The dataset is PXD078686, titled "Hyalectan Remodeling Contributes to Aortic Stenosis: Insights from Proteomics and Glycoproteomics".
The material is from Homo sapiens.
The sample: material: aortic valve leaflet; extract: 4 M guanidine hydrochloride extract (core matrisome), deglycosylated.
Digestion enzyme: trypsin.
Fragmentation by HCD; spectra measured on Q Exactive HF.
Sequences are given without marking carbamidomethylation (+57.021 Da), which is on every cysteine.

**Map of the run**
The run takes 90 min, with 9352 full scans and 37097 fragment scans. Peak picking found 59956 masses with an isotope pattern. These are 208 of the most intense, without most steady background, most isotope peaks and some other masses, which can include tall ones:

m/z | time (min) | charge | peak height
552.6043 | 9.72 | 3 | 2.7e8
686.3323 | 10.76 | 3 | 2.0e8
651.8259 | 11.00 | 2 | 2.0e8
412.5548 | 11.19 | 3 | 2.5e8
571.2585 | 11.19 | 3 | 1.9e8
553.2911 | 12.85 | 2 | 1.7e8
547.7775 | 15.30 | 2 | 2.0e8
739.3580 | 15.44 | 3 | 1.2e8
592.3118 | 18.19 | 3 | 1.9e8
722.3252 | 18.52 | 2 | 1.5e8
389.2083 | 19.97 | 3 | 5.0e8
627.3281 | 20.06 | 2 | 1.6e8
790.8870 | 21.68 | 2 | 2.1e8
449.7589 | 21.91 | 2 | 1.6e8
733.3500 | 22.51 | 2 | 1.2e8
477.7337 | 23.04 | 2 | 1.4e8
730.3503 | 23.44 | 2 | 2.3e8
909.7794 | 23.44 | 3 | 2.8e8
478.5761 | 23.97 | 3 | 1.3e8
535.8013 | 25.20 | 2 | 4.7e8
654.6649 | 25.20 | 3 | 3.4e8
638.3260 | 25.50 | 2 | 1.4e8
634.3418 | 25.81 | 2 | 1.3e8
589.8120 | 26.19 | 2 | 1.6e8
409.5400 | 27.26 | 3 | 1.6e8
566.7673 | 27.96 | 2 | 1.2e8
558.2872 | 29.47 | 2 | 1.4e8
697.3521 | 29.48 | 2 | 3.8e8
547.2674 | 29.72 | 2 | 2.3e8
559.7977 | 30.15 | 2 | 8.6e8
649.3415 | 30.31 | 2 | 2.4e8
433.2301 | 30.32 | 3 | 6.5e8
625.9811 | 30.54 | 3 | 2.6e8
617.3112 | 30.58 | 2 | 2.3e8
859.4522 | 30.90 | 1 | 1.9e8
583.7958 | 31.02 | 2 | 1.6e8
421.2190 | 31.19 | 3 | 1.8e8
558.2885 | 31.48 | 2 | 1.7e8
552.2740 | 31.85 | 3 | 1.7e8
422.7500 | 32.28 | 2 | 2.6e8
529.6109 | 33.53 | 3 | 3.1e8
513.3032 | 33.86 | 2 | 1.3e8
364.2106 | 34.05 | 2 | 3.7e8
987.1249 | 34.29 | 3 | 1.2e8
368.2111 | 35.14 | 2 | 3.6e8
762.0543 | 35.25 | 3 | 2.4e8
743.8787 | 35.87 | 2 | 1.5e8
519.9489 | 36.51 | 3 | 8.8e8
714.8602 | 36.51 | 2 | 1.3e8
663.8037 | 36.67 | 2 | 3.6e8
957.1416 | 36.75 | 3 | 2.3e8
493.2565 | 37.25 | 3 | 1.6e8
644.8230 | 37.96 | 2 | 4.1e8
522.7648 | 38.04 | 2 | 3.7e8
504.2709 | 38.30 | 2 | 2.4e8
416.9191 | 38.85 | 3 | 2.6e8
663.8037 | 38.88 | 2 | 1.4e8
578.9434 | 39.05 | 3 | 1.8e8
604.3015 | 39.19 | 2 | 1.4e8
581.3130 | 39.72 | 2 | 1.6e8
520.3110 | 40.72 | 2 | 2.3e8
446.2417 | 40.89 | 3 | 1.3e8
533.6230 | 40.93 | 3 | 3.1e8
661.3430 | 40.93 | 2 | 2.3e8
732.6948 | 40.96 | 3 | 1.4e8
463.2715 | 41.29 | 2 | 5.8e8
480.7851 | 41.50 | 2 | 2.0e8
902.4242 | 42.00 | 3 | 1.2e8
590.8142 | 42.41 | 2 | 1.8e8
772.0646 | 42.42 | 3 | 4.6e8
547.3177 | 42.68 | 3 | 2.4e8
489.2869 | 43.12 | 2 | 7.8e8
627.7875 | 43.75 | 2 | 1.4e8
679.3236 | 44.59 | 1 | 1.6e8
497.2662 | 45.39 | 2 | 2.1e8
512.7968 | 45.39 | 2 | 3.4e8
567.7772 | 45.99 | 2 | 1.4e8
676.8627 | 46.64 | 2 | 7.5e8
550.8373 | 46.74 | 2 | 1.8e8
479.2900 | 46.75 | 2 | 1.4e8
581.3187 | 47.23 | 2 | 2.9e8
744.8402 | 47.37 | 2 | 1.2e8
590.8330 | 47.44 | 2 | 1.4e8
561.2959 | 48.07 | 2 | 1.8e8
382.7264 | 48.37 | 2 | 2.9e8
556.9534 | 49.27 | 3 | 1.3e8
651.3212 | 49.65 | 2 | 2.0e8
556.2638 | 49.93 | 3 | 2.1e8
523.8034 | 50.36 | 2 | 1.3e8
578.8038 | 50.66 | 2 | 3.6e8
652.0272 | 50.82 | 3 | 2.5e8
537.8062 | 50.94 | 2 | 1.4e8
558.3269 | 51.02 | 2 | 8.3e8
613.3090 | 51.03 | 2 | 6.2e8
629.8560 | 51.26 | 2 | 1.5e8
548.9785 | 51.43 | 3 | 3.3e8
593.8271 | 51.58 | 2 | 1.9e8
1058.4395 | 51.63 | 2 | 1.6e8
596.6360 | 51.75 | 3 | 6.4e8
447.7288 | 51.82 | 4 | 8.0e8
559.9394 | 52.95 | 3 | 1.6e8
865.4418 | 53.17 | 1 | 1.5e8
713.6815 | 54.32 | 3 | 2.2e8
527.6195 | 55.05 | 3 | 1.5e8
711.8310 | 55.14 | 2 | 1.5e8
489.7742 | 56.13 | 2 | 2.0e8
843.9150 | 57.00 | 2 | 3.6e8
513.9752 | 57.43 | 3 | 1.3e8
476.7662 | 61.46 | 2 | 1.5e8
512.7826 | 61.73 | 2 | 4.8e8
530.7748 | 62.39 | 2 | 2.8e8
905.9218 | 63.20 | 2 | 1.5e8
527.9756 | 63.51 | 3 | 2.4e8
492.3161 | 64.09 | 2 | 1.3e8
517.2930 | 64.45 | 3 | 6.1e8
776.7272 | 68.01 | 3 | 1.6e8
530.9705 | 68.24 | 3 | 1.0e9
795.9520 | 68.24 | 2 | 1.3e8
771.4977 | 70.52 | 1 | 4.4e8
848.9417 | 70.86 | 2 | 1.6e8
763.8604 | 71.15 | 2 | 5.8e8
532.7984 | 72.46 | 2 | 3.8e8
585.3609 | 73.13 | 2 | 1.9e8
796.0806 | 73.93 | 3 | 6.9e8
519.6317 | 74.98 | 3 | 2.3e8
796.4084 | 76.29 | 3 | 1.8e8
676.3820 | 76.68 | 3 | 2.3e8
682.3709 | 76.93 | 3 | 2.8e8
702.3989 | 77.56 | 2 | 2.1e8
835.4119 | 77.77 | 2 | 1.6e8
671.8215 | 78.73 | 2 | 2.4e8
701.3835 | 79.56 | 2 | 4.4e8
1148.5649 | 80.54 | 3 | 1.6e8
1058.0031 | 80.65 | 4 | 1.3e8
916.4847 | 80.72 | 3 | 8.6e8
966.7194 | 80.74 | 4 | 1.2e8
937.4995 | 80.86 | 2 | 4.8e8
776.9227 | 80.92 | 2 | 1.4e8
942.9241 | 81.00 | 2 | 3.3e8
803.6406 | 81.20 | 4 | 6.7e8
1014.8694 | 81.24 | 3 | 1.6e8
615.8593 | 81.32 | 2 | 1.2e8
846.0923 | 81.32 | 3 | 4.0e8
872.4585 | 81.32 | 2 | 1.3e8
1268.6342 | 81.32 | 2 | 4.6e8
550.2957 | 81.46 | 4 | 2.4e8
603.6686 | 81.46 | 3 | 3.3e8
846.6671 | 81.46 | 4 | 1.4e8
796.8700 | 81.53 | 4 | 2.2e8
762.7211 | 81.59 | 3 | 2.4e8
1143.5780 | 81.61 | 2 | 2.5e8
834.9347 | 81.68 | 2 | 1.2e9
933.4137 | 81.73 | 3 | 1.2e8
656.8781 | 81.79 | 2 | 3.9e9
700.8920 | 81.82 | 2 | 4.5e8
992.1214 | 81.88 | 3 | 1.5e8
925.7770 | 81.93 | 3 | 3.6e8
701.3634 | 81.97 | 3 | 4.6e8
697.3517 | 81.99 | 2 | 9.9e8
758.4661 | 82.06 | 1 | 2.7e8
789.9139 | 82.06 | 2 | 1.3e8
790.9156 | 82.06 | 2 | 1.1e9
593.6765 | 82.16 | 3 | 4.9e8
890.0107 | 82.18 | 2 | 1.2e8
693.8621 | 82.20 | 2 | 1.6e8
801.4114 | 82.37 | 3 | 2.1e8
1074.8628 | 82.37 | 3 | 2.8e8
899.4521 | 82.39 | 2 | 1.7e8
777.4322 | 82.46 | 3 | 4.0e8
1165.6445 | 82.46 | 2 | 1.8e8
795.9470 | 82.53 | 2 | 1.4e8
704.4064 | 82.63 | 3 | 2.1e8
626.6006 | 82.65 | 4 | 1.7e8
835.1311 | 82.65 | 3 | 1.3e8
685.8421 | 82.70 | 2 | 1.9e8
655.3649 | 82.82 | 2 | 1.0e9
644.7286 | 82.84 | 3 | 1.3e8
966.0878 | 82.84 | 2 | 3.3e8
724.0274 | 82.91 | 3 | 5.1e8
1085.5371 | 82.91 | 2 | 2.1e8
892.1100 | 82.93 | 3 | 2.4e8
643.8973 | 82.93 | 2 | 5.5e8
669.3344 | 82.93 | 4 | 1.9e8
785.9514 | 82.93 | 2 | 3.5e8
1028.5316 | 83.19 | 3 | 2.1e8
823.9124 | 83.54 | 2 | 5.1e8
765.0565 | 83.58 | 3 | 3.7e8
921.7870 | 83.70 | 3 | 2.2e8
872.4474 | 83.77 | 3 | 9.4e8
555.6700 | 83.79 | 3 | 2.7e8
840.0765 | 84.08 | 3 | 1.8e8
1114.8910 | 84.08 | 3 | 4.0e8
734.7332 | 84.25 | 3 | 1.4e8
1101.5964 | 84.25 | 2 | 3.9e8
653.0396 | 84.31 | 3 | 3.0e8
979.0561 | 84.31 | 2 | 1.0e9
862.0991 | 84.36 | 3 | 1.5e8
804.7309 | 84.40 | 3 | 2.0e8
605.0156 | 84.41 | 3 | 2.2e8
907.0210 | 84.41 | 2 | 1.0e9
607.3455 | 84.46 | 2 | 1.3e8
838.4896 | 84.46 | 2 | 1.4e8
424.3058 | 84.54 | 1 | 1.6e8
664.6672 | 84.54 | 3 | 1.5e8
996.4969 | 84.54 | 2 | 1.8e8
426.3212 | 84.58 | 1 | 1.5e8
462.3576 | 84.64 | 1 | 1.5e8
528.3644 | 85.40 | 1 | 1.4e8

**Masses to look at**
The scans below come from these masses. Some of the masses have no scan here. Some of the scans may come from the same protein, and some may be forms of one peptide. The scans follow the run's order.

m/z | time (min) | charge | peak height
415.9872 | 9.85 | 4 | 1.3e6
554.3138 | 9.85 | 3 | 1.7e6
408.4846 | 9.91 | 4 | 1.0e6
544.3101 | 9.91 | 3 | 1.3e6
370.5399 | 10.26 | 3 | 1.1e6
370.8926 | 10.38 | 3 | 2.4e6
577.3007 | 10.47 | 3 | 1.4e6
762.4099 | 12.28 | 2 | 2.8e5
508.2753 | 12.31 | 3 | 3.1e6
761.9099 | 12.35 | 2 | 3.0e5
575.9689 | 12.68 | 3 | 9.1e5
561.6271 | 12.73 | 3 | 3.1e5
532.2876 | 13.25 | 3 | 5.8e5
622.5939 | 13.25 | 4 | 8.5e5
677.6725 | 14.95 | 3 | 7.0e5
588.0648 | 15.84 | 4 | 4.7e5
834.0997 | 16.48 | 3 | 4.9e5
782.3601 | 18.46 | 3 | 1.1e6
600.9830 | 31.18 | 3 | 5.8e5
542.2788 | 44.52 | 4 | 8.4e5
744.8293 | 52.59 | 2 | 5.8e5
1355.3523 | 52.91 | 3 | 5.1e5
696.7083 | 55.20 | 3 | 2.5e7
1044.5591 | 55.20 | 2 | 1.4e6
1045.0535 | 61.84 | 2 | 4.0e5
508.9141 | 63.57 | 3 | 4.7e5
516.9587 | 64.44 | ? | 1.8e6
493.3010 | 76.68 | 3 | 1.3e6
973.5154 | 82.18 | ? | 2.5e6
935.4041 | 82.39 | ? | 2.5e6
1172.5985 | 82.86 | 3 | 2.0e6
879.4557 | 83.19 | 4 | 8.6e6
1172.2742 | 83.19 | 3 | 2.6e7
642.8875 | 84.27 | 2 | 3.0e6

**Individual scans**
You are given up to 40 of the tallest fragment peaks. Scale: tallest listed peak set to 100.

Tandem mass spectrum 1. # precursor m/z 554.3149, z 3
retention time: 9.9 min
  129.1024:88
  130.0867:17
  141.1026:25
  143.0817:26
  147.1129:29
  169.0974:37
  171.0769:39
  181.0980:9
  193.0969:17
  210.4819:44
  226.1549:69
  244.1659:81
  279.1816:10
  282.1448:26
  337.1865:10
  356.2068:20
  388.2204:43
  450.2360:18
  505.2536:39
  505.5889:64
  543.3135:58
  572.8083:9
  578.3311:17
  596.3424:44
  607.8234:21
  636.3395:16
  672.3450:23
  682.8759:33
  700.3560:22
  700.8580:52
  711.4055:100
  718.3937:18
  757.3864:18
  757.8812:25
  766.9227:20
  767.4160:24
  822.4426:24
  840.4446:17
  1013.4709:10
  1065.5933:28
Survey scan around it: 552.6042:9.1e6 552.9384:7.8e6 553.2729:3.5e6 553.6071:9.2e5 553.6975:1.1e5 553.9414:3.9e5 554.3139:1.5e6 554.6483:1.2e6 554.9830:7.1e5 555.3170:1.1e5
Potential peptides:
#1 KPAPTTPKEPAPTTPK, probability 0.99
Protein: Proteoglycan 4 (PRG4, Q92954)
Fragment matches:
- y1, 147.1129
- y2, 244.1659
- y5, 543.3135
- y7, 711.4055
- y7^2+, 356.2068
- y8, 840.4446
- y10, 1065.5933
- y13^2+, 682.8759
- y14^2+, 718.3937
- y15^2+, 766.9227
- b2, 226.1549
- b6, 596.3424
- y1-H2O, 129.1024
- y1-NH3, 130.0867
- y8-H2O, 822.4426
- b3-H2O, 279.1816
- b6-H2O, 578.3311
- int(PA-CO), 141.1026
- int(PA), 169.0974

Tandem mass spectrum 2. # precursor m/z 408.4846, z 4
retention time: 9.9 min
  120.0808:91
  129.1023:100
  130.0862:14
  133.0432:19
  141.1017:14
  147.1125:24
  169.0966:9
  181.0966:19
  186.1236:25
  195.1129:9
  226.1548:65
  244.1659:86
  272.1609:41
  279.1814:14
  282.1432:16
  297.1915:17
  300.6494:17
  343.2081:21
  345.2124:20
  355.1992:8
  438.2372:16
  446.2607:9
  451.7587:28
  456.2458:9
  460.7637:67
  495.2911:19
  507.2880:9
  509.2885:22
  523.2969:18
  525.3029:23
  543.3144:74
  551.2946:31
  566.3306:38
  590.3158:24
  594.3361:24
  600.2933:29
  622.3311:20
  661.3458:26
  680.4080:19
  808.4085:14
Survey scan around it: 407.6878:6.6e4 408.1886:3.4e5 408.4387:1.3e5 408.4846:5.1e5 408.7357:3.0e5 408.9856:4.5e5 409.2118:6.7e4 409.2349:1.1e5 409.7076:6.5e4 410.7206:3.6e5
Potential peptides:
#1 EPAPTAPKKPAPTTPK, probability 0.90
Protein: Proteoglycan 4 (PRG4, Q92954)
Fragment matches:
- y1, 147.1125
- y2, 244.1659
- y3, 345.2124
- y4, 446.2607
- y5, 543.3144
- y5^2+, 272.1609
- b9^2+, 460.7637
- b10^2+, 509.2885
- y1-H2O, 129.1023
- y1-NH3, 130.0862
- y2-H2O, 226.1548
- y5-H2O, 525.3029
- b9-H2O^2+, 451.7587
- int(APK), 297.1915
- int(PAPTA), 438.2372
- int(PTAPK), 495.2911

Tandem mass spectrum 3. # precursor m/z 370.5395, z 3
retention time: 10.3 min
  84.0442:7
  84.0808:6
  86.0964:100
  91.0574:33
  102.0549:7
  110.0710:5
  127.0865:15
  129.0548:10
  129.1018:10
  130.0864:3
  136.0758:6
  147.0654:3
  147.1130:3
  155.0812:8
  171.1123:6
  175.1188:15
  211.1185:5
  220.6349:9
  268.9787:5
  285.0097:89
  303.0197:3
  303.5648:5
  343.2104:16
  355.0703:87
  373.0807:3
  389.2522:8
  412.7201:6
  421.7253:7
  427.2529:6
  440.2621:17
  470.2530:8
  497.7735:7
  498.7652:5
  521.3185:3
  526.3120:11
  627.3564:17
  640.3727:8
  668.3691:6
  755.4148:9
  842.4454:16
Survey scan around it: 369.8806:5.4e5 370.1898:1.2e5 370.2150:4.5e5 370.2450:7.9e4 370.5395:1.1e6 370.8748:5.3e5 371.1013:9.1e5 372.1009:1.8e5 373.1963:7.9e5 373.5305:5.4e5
Potential peptides:
#1 IGPSQTHTIR, probability 0.99
Protein: Proteoglycan 4 (PRG4, Q92954)
Fragment matches:
- y1, 175.1188
- y3, 389.2522
- y4, 526.3120
- y5, 627.3564
- y6, 755.4148
- y7, 842.4454
- y7^2+, 421.7253
- y8^2+, 470.2530
- y9^2+, 498.7652
- b2, 171.1123
- y7-H2O^2+, 412.7201
- Imm-Q-NH3, 84.0442
- Imm-L/I, 86.0964
- Imm-H, 110.0710

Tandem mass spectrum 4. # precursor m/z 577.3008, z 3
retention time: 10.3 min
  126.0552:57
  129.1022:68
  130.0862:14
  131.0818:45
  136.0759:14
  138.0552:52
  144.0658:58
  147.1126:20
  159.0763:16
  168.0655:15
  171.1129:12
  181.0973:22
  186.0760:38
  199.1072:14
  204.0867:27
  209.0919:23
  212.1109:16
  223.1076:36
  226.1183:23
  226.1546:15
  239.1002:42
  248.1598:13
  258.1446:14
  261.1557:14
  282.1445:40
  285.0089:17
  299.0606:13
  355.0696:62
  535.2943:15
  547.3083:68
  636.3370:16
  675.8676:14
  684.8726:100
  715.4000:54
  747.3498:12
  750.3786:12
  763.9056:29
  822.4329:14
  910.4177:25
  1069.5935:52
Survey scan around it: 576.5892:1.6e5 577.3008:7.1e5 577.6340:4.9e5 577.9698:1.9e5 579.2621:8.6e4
Potential peptides:
#1 SAPTTPKEPAPTTTK with O-linked sugar of composition HexNAc1 (+203.079 Da) (unlocalised), probability 0.90
Protein: Proteoglycan 4 (PRG4, Q92954)
Fragment matches:
- y1, 147.1126
- y2, 248.1598
- y5, 547.3083
- y7, 715.4000
- y10, 1069.5935
- y10^2+, 535.2943
- y12^2+, 636.3370
- y13^2+, 684.8726
- b2, 159.0763
- y1-H2O, 129.1022
- y1-NH3, 130.0862
- y13-H2O^2+, 675.8676
- a2, 131.0818
- HexNAc fragment oxonium, 138.0552
- HexNAc fragment oxonium, 144.0658
- HexNAc-2H2O oxonium, 168.0655
- HexNAc-H2O oxonium, 186.0760
- HexNAc oxonium, 204.0867
- Y0^2+, 763.9056
- int(PT-CO), 171.1129
- int(PT-H2O), 181.0973
- int(PT), 199.1072
- int(PK), 226.1546
- int(KE), 258.1446

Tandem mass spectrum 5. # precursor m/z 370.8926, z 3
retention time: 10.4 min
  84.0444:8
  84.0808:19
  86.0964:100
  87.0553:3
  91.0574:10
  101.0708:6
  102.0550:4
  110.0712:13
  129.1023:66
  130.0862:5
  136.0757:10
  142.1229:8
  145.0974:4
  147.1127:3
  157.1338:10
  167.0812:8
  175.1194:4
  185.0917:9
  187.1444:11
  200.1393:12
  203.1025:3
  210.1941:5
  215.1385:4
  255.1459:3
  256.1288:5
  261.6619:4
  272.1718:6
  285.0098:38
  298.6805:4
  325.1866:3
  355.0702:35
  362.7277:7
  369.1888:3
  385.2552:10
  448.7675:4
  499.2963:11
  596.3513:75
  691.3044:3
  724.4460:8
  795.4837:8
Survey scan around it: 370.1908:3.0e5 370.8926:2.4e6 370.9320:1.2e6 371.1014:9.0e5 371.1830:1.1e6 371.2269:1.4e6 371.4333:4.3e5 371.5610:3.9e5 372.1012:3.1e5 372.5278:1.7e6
Potential peptides:
#1 ITTAKPINPR, probability 0.99
Protein: Proteoglycan 4 (PRG4, Q92954)
Fragment matches:
- y1, 175.1194
- y2, 272.1718
- y4, 499.2963
- y5, 596.3513
- y5^2+, 298.6805
- y6, 724.4460
- y6^2+, 362.7277
- y7, 795.4837
- y8^2+, 448.7675
- b2, 215.1385
- y2-NH3, 255.1459
- y3-NH3, 369.1888
- a2, 187.1444
- int(TT-H2O), 185.0917
- int(AK), 200.1393
- int(TT), 203.1025
- int(PIN), 325.1866
- Imm-K-NH3, 84.0808
- Imm-L/I, 86.0964
- Imm-N, 87.0553

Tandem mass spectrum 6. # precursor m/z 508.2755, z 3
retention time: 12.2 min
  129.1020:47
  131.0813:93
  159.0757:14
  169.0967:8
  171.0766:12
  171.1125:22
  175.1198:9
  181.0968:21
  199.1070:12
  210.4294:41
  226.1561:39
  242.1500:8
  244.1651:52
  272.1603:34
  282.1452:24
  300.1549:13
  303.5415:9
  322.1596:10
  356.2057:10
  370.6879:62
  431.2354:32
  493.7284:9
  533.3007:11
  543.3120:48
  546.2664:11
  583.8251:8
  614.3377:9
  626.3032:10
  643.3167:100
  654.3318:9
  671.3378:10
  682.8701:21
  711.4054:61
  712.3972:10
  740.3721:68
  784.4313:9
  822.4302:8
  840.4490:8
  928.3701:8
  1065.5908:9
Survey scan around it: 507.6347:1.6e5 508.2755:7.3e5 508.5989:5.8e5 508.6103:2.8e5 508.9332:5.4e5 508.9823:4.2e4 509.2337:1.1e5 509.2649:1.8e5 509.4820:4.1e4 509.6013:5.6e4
Potential peptides:
#1 SAPTTPKEPAPTTPK, probability 0.99
Protein: Proteoglycan 4 (PRG4, Q92954)
Fragment matches:
- y2, 244.1651
- y5, 543.3120
- y5^2+, 272.1603
- y7, 711.4054
- y7^2+, 356.2057
- y8, 840.4490
- y10, 1065.5908
- y10^2+, 533.3007
- y11^2+, 583.8251
- y13^2+, 682.8701
- b2, 159.0757
- y1-H2O, 129.1020
- y2-H2O, 226.1561
- y8-H2O, 822.4302
- a2, 131.0813
- int(PTT-H2O), 282.1452
- int(PTT), 300.1549

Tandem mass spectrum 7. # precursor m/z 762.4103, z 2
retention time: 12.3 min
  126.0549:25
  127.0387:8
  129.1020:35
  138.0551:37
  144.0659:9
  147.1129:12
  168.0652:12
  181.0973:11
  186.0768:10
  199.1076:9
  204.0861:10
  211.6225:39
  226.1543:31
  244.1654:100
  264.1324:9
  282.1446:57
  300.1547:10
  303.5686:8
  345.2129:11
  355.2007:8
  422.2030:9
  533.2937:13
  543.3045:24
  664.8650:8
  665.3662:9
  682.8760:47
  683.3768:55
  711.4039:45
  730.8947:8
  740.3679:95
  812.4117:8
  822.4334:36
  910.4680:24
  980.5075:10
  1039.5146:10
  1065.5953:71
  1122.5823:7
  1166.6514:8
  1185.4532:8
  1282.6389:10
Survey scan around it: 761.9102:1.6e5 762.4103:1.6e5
Potential peptides:
#1 SAPTTPKEPAPTTPK via the M+1 peak, probability 0.99
Protein: Proteoglycan 4 (PRG4, Q92954)
Fragment matches:
- y1, 147.1129
- y2, 244.1654
- y3, 345.2129
- y7, 711.4039
- y10, 1065.5953
- y10^2+, 533.2937
- y11, 1166.6514
- y13^2+, 682.8760
- b7, 683.3768
- b8, 812.4117
- b10, 980.5075
- y1-H2O, 129.1020
- y2-H2O, 226.1543
- y8-H2O, 822.4334
- b7-H2O, 665.3662
- int(PT-H2O), 181.0973
- int(PT), 199.1076
- int(PTT-H2O), 282.1446
- int(PTT), 300.1547
- int(PKE), 355.2007

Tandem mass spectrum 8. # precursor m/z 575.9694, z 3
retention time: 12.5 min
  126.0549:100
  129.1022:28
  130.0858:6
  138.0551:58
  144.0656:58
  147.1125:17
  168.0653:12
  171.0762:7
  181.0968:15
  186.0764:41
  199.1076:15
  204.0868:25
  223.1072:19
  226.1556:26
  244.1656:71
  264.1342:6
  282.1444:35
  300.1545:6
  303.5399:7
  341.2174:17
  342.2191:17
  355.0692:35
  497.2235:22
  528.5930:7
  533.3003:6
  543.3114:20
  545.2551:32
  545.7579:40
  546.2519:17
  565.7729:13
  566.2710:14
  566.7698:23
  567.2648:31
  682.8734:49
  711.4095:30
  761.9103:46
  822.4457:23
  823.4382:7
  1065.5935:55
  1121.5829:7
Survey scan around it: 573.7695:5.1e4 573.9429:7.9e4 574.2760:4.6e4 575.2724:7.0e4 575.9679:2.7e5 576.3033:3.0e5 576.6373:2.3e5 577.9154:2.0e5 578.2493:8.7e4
Potential peptides:
#1 SAPTTPKEPAPTTPK plus O-linked sugar of composition HexNAc1 (+203.079 Da), site not determined, probability 0.90
Protein: Proteoglycan 4 (PRG4, Q92954)
Fragment matches:
- y1, 147.1125
- y2, 244.1656
- y5, 543.3114
- y7, 711.4095
- y10, 1065.5935
- y10^2+, 533.3003
- y13^2+, 682.8734
- y1-H2O, 129.1022
- y1-NH3, 130.0858
- y2-H2O, 226.1556
- HexNAc fragment oxonium, 138.0551
- HexNAc fragment oxonium, 144.0656
- HexNAc-2H2O oxonium, 168.0653
- HexNAc-H2O oxonium, 186.0764
- HexNAc oxonium, 204.0868
- Y0^2+, 761.9103
- int(PT-H2O), 181.0968
- int(PT), 199.1076
- int(PTT-H2O), 282.1444
- int(PTT), 300.1545

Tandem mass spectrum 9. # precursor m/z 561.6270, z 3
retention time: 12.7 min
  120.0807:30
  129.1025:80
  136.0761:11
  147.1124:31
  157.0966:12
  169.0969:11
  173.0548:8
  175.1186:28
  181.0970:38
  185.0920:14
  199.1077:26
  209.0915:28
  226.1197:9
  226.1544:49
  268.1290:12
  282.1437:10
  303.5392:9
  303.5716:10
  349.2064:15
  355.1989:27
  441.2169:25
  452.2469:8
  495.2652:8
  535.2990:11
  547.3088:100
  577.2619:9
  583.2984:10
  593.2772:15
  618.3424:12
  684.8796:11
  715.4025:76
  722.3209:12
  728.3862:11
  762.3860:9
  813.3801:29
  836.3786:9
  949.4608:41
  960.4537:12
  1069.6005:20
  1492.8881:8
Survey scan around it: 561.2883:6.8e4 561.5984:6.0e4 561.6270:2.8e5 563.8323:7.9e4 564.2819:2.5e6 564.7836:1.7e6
Potential peptides:
#1 EPSPTTPKEPAPTTTK via the M+1 peak, probability 0.99
Protein: Proteoglycan 4 (PRG4, Q92954)
Fragment matches:
- y1, 147.1124
- y3, 349.2064
- y5, 547.3088
- y6, 618.3424
- y7, 715.4025
- y10, 1069.6005
- y10^2+, 535.2990
- y13^2+, 684.8796
- y14^2+, 728.3862
- y1-H2O, 129.1025
- b2-H2O, 209.0915
- b9-H2O, 949.4608
- a2, 199.1077
- int(PS-CO), 157.0966
- int(PA), 169.0969
- int(PS), 185.0920
- int(PK), 226.1544
- int(PSP), 282.1437
- int(PKE), 355.1989
- int(PKEP), 452.2469

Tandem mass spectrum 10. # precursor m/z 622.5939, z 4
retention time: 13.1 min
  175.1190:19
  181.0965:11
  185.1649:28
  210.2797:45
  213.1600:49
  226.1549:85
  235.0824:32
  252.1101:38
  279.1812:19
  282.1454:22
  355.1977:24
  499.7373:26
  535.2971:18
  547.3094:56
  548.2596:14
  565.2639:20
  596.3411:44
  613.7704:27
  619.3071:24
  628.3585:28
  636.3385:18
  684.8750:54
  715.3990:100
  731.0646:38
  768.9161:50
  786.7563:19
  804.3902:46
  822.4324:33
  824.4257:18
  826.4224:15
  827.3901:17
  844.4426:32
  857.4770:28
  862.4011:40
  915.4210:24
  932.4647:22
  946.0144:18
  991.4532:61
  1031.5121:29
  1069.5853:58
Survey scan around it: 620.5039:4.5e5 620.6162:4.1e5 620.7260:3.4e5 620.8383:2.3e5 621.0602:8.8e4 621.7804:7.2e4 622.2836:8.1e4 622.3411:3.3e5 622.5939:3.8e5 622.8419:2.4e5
Potential peptides:
#1 KPAPTTPKEPAPTTPKEPAPTTTK via the M+1 peak, probability 0.90
Protein: Proteoglycan 4 (PRG4, Q92954)
Fragment matches:
- y5, 547.3094
- y7, 715.3990
- y8, 844.4426
- y10, 1069.5853
- y10^2+, 535.2971
- y12^2+, 636.3385
- y13^2+, 684.8750
- y15^2+, 768.9161
- y18^2+, 946.0144
- y23^3+, 786.7563
- b2, 226.1549
- b6, 596.3411
- y8-H2O, 826.4224
- y16-H2O^2+, 824.4257
- b3-H2O, 279.1812
- int(PKE), 355.1977

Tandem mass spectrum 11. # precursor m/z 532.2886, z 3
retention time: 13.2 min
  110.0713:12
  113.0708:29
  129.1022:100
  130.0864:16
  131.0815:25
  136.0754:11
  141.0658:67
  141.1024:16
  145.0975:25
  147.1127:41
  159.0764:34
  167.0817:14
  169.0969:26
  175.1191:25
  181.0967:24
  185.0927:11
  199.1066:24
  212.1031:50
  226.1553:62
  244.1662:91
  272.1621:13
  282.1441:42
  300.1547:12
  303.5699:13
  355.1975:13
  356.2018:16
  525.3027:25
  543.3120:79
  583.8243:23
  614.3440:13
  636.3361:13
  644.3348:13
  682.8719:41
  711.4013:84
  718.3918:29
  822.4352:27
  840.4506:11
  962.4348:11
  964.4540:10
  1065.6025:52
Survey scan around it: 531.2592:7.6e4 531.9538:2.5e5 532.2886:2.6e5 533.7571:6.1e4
Potential peptides:
#1 GTAPTTPKEPAPTTPK via the M+1 peak, probability 0.99
Protein: Proteoglycan 4 (PRG4, Q92954)
Fragment matches:
- y1, 147.1127
- y2, 244.1662
- y5, 543.3120
- y5^2+, 272.1621
- y6, 614.3440
- y7, 711.4013
- y7^2+, 356.2018
- y8, 840.4506
- y10, 1065.6025
- y11^2+, 583.8243
- y13^2+, 682.8719
- y14^2+, 718.3918
- b2, 159.0764
- y1-H2O, 129.1022
- y1-NH3, 130.0864
- y2-H2O, 226.1553
- y5-H2O, 525.3027
- y8-H2O, 822.4352
- b2-H2O, 141.0658
- b3-H2O, 212.1031
- a2, 131.0815
- int(AP-CO), 141.1024
- int(AP), 169.0969
- int(PT-H2O), 181.0967
- int(PT), 199.1066
- int(PTT-H2O), 282.1441
- int(PTT), 300.1547
- int(PKE), 355.1975

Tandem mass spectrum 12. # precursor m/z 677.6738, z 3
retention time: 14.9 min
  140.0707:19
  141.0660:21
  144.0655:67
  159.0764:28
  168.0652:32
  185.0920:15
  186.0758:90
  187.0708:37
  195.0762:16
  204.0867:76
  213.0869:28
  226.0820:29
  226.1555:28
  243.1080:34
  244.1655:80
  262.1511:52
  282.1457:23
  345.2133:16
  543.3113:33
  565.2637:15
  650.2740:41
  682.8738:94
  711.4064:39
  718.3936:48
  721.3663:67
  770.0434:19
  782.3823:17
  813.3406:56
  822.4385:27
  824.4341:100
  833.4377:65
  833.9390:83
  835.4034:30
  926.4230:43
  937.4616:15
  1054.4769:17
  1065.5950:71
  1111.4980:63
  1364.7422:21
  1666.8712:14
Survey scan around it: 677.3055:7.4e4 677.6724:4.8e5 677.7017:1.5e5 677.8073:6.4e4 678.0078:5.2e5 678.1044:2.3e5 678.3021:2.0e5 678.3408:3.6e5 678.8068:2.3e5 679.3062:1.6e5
Potential peptides:
#1 ETAPTTPKEPAPTTPK + O-linked sugar of composition HexNAc1Hex1 (+365.132 Da) (site open), probability 0.90
Protein: Proteoglycan 4 (PRG4, Q92954)
Fragment matches:
- y2, 244.1655
- y3, 345.2133
- y5, 543.3113
- y7, 711.4064
- y10, 1065.5950
- y13, 1364.7422
- y13^2+, 682.8738
- y14^2+, 718.3936
- y2-H2O, 226.1555
- y8-H2O, 822.4385
- b2-H2O, 213.0869
- b9-H2O, 937.4616
- HexNAc fragment oxonium, 144.0655
- HexNAc-2H2O oxonium, 168.0652
- HexNAc-H2O oxonium, 186.0758
- HexNAc oxonium, 204.0867
- Y0^2+, 833.4377
- Y0^2+ isotope, 833.9390

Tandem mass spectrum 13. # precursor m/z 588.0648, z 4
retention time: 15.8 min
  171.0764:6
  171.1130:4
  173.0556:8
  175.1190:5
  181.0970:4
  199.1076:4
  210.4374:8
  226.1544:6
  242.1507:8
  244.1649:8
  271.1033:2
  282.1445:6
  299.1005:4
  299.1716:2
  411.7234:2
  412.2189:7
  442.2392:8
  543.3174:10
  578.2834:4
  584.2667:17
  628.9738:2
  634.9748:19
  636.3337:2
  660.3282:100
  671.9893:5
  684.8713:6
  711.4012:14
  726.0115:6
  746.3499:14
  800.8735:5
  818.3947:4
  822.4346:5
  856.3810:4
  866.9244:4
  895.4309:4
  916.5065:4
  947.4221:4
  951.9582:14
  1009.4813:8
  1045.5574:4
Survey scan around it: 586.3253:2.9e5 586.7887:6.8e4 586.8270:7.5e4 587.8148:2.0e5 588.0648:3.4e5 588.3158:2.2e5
Potential peptides:
#1 SAPTTPKEPAPTTTKEPAPTTPK via the M+1 peak, probability 0.60
#2 anything else, probability 0.40
Protein: Proteoglycan 4 (PRG4, Q92954), if the peptide is right
Fragment matches:
- y2, 244.1649
- y5, 543.3174
- y7, 711.4012
- y13^2+, 684.8713
- y2-H2O, 226.1544
- y8-H2O, 822.4346
- y8-H2O^2+, 411.7234

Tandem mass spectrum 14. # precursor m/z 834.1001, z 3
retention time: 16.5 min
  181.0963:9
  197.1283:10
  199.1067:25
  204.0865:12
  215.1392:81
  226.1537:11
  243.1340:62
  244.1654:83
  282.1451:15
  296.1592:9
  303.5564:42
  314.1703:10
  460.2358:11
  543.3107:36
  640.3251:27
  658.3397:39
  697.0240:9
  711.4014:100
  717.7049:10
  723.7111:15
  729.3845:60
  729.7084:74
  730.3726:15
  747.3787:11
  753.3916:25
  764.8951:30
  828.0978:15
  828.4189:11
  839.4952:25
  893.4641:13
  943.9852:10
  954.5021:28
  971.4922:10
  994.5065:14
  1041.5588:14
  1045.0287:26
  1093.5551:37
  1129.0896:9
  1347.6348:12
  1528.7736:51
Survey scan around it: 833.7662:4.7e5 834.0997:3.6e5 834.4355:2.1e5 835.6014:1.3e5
Potential peptides:
#1 ELAPTTTKEPTSTTSDKPAPTTPK via the M+1 peak, probability 0.99
Protein: Proteoglycan 4 (PRG4, Q92954)
Fragment matches:
- y2, 244.1654
- y5, 543.3107
- y7, 711.4014
- y8, 839.4952
- y10, 1041.5588
- y15, 1528.7736
- y15^2+, 764.8951
- y17^2+, 893.4641
- y18^2+, 943.9852
- y19^2+, 994.5065
- y20^2+, 1045.0287
- y21^2+, 1093.5551
- y22^2+, 1129.0896
- b2, 243.1340
- b3, 314.1703
- b9, 971.4922
- y2-H2O, 226.1537
- b3-H2O, 296.1592
- a2, 215.1392
- prec-NH3^3+, 828.0978
- int(PT-H2O), 181.0963
- int(PT), 199.1067
- int(TTKE), 460.2358
- int(PTTTKE), 658.3397

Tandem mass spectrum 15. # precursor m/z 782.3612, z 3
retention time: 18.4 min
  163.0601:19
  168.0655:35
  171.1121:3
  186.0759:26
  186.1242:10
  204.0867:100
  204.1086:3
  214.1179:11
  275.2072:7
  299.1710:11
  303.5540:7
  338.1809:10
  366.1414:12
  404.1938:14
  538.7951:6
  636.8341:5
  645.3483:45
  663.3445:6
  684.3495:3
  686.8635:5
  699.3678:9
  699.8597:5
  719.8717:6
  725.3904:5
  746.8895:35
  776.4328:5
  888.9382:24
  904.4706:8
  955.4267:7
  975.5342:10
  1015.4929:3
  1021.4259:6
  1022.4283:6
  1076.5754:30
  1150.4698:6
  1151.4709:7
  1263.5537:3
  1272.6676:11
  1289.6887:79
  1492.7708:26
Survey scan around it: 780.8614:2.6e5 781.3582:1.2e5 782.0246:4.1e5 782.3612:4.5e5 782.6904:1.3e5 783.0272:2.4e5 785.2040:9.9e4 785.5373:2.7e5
Potential peptides:
#1 N(HexNAc2Hex4)VTAQICIDKK via the M+1 peak, probability 0.90
Protein: Collagen alpha-1(VI) chain (COL6A1, P12109)
Fragment matches:
- y2, 275.2072
- y5, 663.3445
- y6, 776.4328
- y8, 975.5342
- y9, 1076.5754
- y9^2+, 538.7951
- b2, 214.1179
- b9, 1015.4929
- y5-H2O, 645.3483
- a2, 186.1242
- HexNAc-2H2O oxonium, 168.0655
- HexNAc-H2O oxonium, 186.0759
- HexNAc oxonium, 204.0867
- HexHexNAc oxonium, 366.1414
- Y1^2+, 746.8895
- Y0, 1289.6887
- Y1, 1492.7708

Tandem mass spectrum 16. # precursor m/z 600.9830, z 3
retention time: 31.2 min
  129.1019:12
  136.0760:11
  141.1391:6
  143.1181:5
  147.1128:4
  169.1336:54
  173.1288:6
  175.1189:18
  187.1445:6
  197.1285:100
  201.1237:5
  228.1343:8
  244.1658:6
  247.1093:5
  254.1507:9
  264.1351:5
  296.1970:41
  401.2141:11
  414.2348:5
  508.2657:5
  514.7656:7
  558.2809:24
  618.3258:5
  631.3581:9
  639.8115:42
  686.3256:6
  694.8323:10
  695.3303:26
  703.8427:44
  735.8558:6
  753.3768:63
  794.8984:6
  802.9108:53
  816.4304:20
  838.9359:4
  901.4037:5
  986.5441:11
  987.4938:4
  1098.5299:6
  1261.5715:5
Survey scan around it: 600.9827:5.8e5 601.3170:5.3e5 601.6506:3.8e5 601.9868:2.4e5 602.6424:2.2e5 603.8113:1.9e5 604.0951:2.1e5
Potential peptides:
#1 (+26)-VAVVQYSGTGQQRPER, probability 0.80
#2 anything else, probability 0.20
Protein: Collagen alpha-1(VI) chain (COL6A1, P12109), if the peptide is right
Fragment matches:
- y1, 175.1189
- y3, 401.2141
- y9^2+, 514.7656
- y10^2+, 558.2809
- y11^2+, 639.8115
- y12^2+, 703.8427
- y13^2+, 753.3768
- y14^2+, 802.9108
- b2, 197.1285
- b3, 296.1970
- y10-NH3, 1098.5299
- y12-H2O^2+, 694.8323
- y12-NH3^2+, 695.3303
- a2, 169.1336
- int(VQ), 228.1343
- Imm-Y, 136.0760

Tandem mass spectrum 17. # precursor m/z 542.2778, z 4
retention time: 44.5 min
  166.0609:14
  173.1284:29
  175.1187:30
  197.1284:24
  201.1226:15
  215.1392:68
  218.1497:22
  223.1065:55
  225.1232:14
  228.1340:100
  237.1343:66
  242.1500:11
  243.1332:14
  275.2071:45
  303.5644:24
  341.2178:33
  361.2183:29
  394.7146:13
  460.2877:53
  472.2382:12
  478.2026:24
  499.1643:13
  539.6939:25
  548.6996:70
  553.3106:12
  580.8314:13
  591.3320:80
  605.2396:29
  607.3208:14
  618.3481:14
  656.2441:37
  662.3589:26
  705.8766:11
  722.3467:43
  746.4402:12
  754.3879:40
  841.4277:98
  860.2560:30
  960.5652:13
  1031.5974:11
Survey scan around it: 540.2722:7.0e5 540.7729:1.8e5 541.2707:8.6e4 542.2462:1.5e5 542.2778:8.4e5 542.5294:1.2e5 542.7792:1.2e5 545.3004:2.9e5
Potential peptides:
#1 VQLQN(deam)GDSYEATIKDIDKK, probability 0.85
#2 anything else, probability 0.15
Protein: Serine protease HTRA3 (HTRA3, P83110)
Fragment matches:
- y2, 275.2071
- y5, 618.3481
- y6, 746.4402
- y8, 960.5652
- y9, 1031.5974
- y10^2+, 580.8314
- y11^2+, 662.3589
- y12^2+, 705.8766
- b2, 228.1340
- b3, 341.2178
- y13-H2O^2+, 754.3879
- int(KDID), 472.2382

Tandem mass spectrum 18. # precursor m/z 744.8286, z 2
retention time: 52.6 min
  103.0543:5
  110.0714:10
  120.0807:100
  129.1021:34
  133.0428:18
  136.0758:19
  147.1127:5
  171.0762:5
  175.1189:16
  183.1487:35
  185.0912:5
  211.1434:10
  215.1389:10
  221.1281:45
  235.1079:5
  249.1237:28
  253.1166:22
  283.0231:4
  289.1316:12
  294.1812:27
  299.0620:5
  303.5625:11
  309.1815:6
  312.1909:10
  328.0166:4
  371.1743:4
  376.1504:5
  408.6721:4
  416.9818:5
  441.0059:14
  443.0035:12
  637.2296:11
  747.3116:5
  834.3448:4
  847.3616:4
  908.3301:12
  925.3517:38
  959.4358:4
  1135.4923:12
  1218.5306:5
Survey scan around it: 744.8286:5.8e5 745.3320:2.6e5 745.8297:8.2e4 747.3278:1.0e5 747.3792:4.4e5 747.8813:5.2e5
Potential peptides:
#1 KCPDYTCPITFS, probability 0.90
Protein: Collagen alpha-1(VI) chain (COL6A1, P12109)
Fragment matches:
- y2, 253.1166
- b2, 289.1316
- b7, 925.3517
- b9, 1135.4923
- y2-H2O, 235.1079
- b6-H2O, 747.3116
- b7-NH3, 908.3301
- b10-H2O, 1218.5306
- int(PIT-H2O), 294.1812
- int(PIT), 312.1909
- int(CPI), 371.1743
- int(PDY), 376.1504
- int(PDYTC), 637.2296
- Imm-F, 120.0807
- Imm-C(cam), 133.0428
- Imm-Y, 136.0758

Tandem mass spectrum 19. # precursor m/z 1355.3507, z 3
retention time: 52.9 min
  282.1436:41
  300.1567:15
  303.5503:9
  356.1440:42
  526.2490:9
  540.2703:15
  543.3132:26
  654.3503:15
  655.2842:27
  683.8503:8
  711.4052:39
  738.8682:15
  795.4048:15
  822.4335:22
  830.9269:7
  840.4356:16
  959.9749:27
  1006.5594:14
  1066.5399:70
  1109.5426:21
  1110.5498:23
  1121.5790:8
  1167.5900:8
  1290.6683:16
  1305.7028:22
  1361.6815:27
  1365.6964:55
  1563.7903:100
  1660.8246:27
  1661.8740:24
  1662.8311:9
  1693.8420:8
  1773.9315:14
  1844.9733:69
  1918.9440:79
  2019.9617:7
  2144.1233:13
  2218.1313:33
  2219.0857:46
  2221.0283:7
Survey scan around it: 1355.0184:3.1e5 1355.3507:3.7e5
Potential peptides:
#1 LAPTTPEKPAPTTPEELAPTTPEEPTPTTPEEPAPTTPK via the M+2 peak, probability 0.90
Protein: Proteoglycan 4 (PRG4, Q92954)
Fragment matches:
- y5, 543.3132
- y7, 711.4052
- y8, 840.4356
- y10, 1066.5399
- y11, 1167.5900
- y13, 1365.6964
- y15, 1563.7903
- y18, 1918.9440
- y18^2+, 959.9749
- y19, 2019.9617
- y21^2+, 1109.5426
- b10, 1006.5594
- b13, 1305.7028
- b16, 1660.8246
- b16^2+, 830.9269
- b17, 1773.9315
- b18, 1844.9733
- b21, 2144.1233
- y8-H2O, 822.4335
- int(PTT-H2O), 282.1436
- int(PTT), 300.1567
- int(PEE), 356.1440
- int(PTTPE), 526.2490
- int(PEELA), 540.2703
- int(PTTPEK), 654.3503

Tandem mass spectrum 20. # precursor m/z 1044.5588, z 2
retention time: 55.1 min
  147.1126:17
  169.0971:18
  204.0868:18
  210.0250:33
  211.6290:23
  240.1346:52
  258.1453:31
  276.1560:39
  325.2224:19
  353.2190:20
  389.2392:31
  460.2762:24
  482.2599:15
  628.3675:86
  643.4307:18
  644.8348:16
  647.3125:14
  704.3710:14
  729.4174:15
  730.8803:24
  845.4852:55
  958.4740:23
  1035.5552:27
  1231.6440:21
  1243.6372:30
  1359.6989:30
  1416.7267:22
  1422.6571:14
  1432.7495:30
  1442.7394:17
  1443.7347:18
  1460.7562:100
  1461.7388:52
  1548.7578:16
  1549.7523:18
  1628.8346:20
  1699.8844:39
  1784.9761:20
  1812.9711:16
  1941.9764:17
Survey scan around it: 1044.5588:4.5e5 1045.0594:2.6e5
Potential peptides:
#1 RLLLFSDGNSQGATPAAIEK, probability 0.99
Protein: Collagen alpha-1(VI) chain (COL6A1, P12109)
Fragment matches:
- y1, 147.1126
- y2, 276.1560
- y3, 389.2392
- y4, 460.2762
- y6, 628.3675
- y7, 729.4174
- y13, 1243.6372
- b5, 643.4307
- b7, 845.4852
- b11, 1231.6440
- b12^2+, 644.8348
- b13, 1359.6989
- b14, 1460.7562
- b14^2+, 730.8803
- b16, 1628.8346
- b17, 1699.8844
- b18, 1812.9711
- b19, 1941.9764
- y2-H2O, 258.1453
- b14-H2O, 1442.7394
- b14-NH3, 1443.7347
- a14, 1432.7495
- a18, 1784.9761
- prec-H2O^2+, 1035.5552
- int(PA), 169.0971
- int(PAA), 240.1346
- int(PAAI), 353.2190
- int(PAAIE), 482.2599

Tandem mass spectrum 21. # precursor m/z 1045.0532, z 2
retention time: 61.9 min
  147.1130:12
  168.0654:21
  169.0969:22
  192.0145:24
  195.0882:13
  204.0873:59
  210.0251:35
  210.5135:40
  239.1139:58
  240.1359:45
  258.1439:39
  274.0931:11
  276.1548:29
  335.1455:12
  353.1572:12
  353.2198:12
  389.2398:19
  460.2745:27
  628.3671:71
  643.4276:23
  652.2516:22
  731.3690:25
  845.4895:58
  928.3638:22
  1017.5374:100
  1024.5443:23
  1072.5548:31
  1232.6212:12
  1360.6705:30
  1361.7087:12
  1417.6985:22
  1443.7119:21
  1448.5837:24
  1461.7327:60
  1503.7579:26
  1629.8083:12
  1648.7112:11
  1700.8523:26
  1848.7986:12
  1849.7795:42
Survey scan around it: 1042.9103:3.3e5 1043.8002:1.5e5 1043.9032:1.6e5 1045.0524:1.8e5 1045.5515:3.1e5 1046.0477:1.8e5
Against scan 20, this peptide measures about 0.99 Da heavier. Shared peaks include that scan's b5, b7, y1, y2, y3, y4 and y6. Shifted by that mass, divided by the ion's charge: scan 20's b11 to 1232.6212, b13 to 1360.6705, b14 to 1461.7327, b14^2+ to 731.3690, b16 to 1629.8083.
Potential peptides:
#1 RLLLFSDGN(deam)SQGATPAAIEK, probability 0.98
Protein: Collagen alpha-1(VI) chain (COL6A1, P12109)
Fragment matches:
- y1, 147.1130
- y2, 276.1548
- y3, 389.2398
- y4, 460.2745
- y6, 628.3671
- y11, 1072.5548
- b5, 643.4276
- b7, 845.4895
- b9, 1017.5374
- b11, 1232.6212
- b13, 1360.6705
- b14, 1461.7327
- b14^2+, 731.3690
- b16, 1629.8083
- b17, 1700.8523
- y2-H2O, 258.1439
- b14-H2O, 1443.7119
- int(PA), 169.0969
- int(PAA), 240.1359
- int(PAAI), 353.2198

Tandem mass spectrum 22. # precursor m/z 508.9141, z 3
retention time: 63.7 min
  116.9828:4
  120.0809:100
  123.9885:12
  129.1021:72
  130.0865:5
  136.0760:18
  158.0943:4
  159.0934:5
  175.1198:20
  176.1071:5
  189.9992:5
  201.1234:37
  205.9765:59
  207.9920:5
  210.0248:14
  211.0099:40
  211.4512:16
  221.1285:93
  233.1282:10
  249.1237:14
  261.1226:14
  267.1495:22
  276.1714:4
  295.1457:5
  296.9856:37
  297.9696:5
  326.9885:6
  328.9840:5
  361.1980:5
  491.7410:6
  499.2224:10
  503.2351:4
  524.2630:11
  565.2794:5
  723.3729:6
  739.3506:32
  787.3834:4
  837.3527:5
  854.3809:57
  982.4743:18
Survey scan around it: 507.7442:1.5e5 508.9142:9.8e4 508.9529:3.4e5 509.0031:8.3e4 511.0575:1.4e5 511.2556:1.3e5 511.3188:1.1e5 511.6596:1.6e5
Potential peptides:
#1 TFFFKDSQYWR, probability 0.99
Protein: Proteoglycan 4 (PRG4, Q92954)
Fragment matches:
- y1, 175.1198
- y2, 361.1980
- y3, 524.2630
- y5, 739.3506
- y6, 854.3809
- y7, 982.4743
- y7^2+, 491.7410
- y8^2+, 565.2794
- b2, 249.1237
- y1-NH3, 158.0943
- y6-NH3, 837.3527
- a2, 221.1285
- prec-NH3^3+, 503.2351
- int(FF-CO), 267.1495
- int(FK), 276.1714
- int(FF), 295.1457
- Imm-F, 120.0809
- Imm-Y, 136.0760
- Imm-W, 159.0934

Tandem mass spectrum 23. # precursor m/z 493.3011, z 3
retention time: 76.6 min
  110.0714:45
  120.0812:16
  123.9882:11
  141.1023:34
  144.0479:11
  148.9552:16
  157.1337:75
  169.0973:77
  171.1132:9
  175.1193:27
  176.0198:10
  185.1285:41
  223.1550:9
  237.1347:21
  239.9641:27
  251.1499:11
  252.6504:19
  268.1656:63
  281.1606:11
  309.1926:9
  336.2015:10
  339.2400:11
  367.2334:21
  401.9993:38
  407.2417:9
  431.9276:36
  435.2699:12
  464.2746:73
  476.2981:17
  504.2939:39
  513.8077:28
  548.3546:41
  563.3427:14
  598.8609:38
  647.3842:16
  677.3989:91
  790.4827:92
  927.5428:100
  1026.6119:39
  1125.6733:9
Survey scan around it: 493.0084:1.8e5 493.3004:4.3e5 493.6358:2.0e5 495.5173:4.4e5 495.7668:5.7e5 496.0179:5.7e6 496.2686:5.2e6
Potential peptides:
#1 IAPAVVHIELFLR, probability 0.99
Protein: Serine protease HTRA3 (HTRA3, P83110)
Fragment matches:
- y1, 175.1193
- y3, 435.2699
- y4, 548.3546
- y5, 677.3989
- y6, 790.4827
- y7, 927.5428
- y7^2+, 464.2746
- y8, 1026.6119
- y8^2+, 513.8077
- y9, 1125.6733
- y9^2+, 563.3427
- y10^2+, 598.8609
- y11^2+, 647.3842
- y11^3+, 431.9276
- b2, 185.1285
- a2, 157.1337
- int(AP-CO), 141.1023
- int(AP), 169.0973
- int(AV), 171.1132
- int(HI-CO), 223.1550
- int(VH), 237.1347
- int(HI), 251.1499
- int(PAV), 268.1656
- int(VVH), 336.2015
- int(PAVV), 367.2334
- int(AVVH), 407.2417
- int(PAVVH), 504.2939
- Imm-H, 110.0714
- Imm-F, 120.0812

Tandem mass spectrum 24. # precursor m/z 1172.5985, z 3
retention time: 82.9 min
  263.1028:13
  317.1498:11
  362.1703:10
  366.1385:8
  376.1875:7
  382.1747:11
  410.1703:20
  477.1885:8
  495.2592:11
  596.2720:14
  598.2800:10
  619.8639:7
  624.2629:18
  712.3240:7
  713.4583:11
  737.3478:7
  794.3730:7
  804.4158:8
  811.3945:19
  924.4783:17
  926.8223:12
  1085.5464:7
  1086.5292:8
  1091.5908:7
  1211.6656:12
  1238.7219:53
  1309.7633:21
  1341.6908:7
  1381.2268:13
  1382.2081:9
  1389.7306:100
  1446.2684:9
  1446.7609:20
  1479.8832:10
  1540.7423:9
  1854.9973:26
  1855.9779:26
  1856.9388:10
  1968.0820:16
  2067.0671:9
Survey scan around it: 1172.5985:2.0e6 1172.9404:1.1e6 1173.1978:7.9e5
Potential peptides:
#1 DVFDFIPGSDQLNVISCQGLAPSQGRPGLSLVK via the M+1 peak, probability 0.70
#2 DVFDFIPGSDQLN(deam)VISCQGLAPSQGRPGLSLVK, probability 0.10
#3 anything else, probability 0.20
The extra dalton could be deamidation or an isotope peak.
Protein: Collagen alpha-1(VI) chain (COL6A1, P12109)
Fragment matches for the first candidate:
- y7, 713.4583
- y12, 1238.7219
- y12^2+, 619.8639
- y13, 1309.7633
- y15, 1479.8832
- y18, 1854.9973
- y19, 1968.0820
- y23^2+, 1211.6656
- y27^2+, 1389.7306
- y28^2+, 1446.2684
- b3, 362.1703
- b4, 477.1885
- b5, 624.2629
- b6, 737.3478
- y27-NH3^2+, 1381.2268
- a5, 596.2720
- int(FD), 263.1028
- int(DFI), 376.1875
- int(FDF), 410.1703
- int(PGSDQL), 598.2800
- y28^2+ isotope, 1446.7609

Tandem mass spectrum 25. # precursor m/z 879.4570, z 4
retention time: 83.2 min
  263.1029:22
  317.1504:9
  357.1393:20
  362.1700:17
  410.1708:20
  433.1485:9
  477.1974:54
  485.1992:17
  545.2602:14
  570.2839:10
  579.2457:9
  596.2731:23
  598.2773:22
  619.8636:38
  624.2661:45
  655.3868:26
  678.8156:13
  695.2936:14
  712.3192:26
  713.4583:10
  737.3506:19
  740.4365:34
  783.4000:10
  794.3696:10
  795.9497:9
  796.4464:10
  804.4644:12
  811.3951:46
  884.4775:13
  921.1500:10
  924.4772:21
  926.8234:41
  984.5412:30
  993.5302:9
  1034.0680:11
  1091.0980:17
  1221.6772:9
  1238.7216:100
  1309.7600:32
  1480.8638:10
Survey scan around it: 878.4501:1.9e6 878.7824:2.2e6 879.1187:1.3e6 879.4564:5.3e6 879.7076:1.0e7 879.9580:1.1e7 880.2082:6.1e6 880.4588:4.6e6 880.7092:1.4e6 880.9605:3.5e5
Potential peptides:
#1 DVFDFIPGSDQLNVISCQGLAPSQGRPGLSLVK, probability 0.90
Protein: Collagen alpha-1(VI) chain (COL6A1, P12109)
Fragment matches:
- y7, 713.4583
- y12, 1238.7216
- y12^2+, 619.8636
- y13, 1309.7600
- y13^2+, 655.3868
- y15^2+, 740.4365
- y16^2+, 804.4644
- y17^2+, 884.4775
- y19^2+, 984.5412
- y20^2+, 1034.0680
- y21^2+, 1091.0980
- y27^3+, 926.8234
- b3, 362.1700
- b4, 477.1974
- b5, 624.2661
- b6, 737.3506
- y16-NH3^2+, 795.9497
- a5, 596.2731
- int(FD), 263.1029
- int(PGSD), 357.1393
- int(FDF), 410.1708
- int(SCQG), 433.1485
- int(PGSDQ), 485.1992
- y16-NH3^2+ isotope, 796.4464

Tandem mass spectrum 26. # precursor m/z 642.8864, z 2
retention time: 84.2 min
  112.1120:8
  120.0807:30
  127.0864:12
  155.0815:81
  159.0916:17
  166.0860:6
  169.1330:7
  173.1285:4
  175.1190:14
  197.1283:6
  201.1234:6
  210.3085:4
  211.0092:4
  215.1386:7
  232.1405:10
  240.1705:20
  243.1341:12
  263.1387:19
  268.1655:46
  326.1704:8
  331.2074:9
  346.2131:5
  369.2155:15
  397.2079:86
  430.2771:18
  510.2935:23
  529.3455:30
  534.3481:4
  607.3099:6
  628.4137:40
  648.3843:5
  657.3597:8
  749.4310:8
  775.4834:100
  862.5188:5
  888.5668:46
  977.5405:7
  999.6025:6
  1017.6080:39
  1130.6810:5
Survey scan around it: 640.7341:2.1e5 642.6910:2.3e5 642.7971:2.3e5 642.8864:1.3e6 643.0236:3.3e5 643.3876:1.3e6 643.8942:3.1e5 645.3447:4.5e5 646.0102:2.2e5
Potential peptides:
#1 (+26)-AGIEIFVVVVGR, probability 0.90
Protein: Collagen alpha-1(VI) chain (COL6A1, P12109)
Fragment matches:
- y1, 175.1190
- y2, 232.1405
- y3, 331.2074
- y4, 430.2771
- y5, 529.3455
- y6, 628.4137
- y7, 775.4834
- y8, 888.5668
- y9, 1017.6080
- b2, 155.0815
- b3, 268.1655
- b4, 397.2079
- b5, 510.2935
- b6, 657.3597
- y9-H2O, 999.6025
- a2, 127.0864
- a3, 240.1705
- a4, 369.2155
- int(IE-CO), 215.1386
- int(IE), 243.1341
- int(FVV), 346.2131
- Imm-F, 120.0807

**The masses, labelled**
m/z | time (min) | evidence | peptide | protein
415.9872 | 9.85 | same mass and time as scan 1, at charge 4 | KPAPTTPKEPAPTTPK | PRG4
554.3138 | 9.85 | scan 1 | KPAPTTPKEPAPTTPK | PRG4
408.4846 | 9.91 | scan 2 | EPAPTAPKKPAPTTPK | PRG4
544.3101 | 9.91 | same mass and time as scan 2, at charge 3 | EPAPTAPKKPAPTTPK | PRG4
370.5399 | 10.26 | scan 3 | IGPSQTHTIR | PRG4
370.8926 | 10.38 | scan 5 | ITTAKPINPR | PRG4
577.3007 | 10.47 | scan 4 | SAPTTPKEPAPTTTK, carrying O-linked sugar of composition HexNAc1 (+203.079 Da) at an undetermined site | PRG4
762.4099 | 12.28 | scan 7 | SAPTTPKEPAPTTPK via the M+1 peak | PRG4
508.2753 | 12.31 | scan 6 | SAPTTPKEPAPTTPK | PRG4
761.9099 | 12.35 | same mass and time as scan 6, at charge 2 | SAPTTPKEPAPTTPK | PRG4
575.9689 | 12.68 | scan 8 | SAPTTPKEPAPTTPK plus O-linked sugar of composition HexNAc1 (+203.079 Da), site not determined | PRG4
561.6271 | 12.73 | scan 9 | EPSPTTPKEPAPTTTK via the M+1 peak | PRG4
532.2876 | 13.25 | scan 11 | GTAPTTPKEPAPTTPK via the M+1 peak | PRG4
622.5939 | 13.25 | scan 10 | KPAPTTPKEPAPTTPKEPAPTTTK via the M+1 peak | PRG4
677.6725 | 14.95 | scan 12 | ETAPTTPKEPAPTTPK and O-linked sugar of composition HexNAc1Hex1 (+365.132 Da), position not fixed by the fragments | PRG4
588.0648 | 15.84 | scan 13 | SAPTTPKEPAPTTTKEPAPTTPK via the M+1 peak (uncertain) | PRG4, if the peptide is right
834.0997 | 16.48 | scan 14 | ELAPTTTKEPTSTTSDKPAPTTPK via the M+1 peak | PRG4
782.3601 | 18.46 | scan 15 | N(HexNAc2Hex4)VTAQICIDKK via the M+1 peak | COL6A1
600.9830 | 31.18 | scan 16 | (+26)-VAVVQYSGTGQQRPER (uncertain) | COL6A1, if the peptide is right
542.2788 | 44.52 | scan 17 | VQLQN(deam)GDSYEATIKDIDKK | HTRA3
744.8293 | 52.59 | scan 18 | KCPDYTCPITFS | COL6A1
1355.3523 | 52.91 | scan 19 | LAPTTPEKPAPTTPEELAPTTPEEPTPTTPEEPAPTTPK via the M+2 peak | PRG4
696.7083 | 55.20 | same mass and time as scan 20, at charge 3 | RLLLFSDGNSQGATPAAIEK | COL6A1
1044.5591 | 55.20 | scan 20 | RLLLFSDGNSQGATPAAIEK | COL6A1
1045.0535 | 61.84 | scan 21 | RLLLFSDGN(deam)SQGATPAAIEK | COL6A1
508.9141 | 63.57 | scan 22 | TFFFKDSQYWR | PRG4
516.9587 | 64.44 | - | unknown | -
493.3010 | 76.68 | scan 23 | IAPAVVHIELFLR | HTRA3
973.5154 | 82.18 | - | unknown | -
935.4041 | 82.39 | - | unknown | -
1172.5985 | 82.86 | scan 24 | DVFDFIPGSDQLNVISCQGLAPSQGRPGLSLVK via the M+1 peak (uncertain) | COL6A1
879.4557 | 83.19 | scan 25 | DVFDFIPGSDQLNVISCQGLAPSQGRPGLSLVK | COL6A1
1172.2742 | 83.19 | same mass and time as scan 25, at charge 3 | DVFDFIPGSDQLNVISCQGLAPSQGRPGLSLVK | COL6A1
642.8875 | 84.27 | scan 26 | (+26)-AGIEIFVVVVGR | COL6A1

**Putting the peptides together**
- Scans 1, 2, 3, 4, 5, 6, 7, 8, 9, 10, 11, 12, 14, 19 and 22: 13 peptides of Proteoglycan 4 (PRG4, Q92954). These scans cover residues 252-261, 373-387, 427-457, 481-528, 632-670, 732-771, 825-840, 1208-1218 and 1308-1317 of its 1404 residues. Scan 13 may belong here too.
- Scans 15, 18, 20, 21, 24, 25 and 26: 5 peptides of Collagen alpha-1(VI) chain (COL6A1, P12109). These scans cover residues 758-790, 804-825, 938-957 and 965-976 of its 1028 residues. Scan 16 may belong here too.
- Scans 17 and 23: 2 peptides of Serine protease HTRA3 (HTRA3, P83110). These scans cover residues 150-162 and 207-225 of its 453 residues.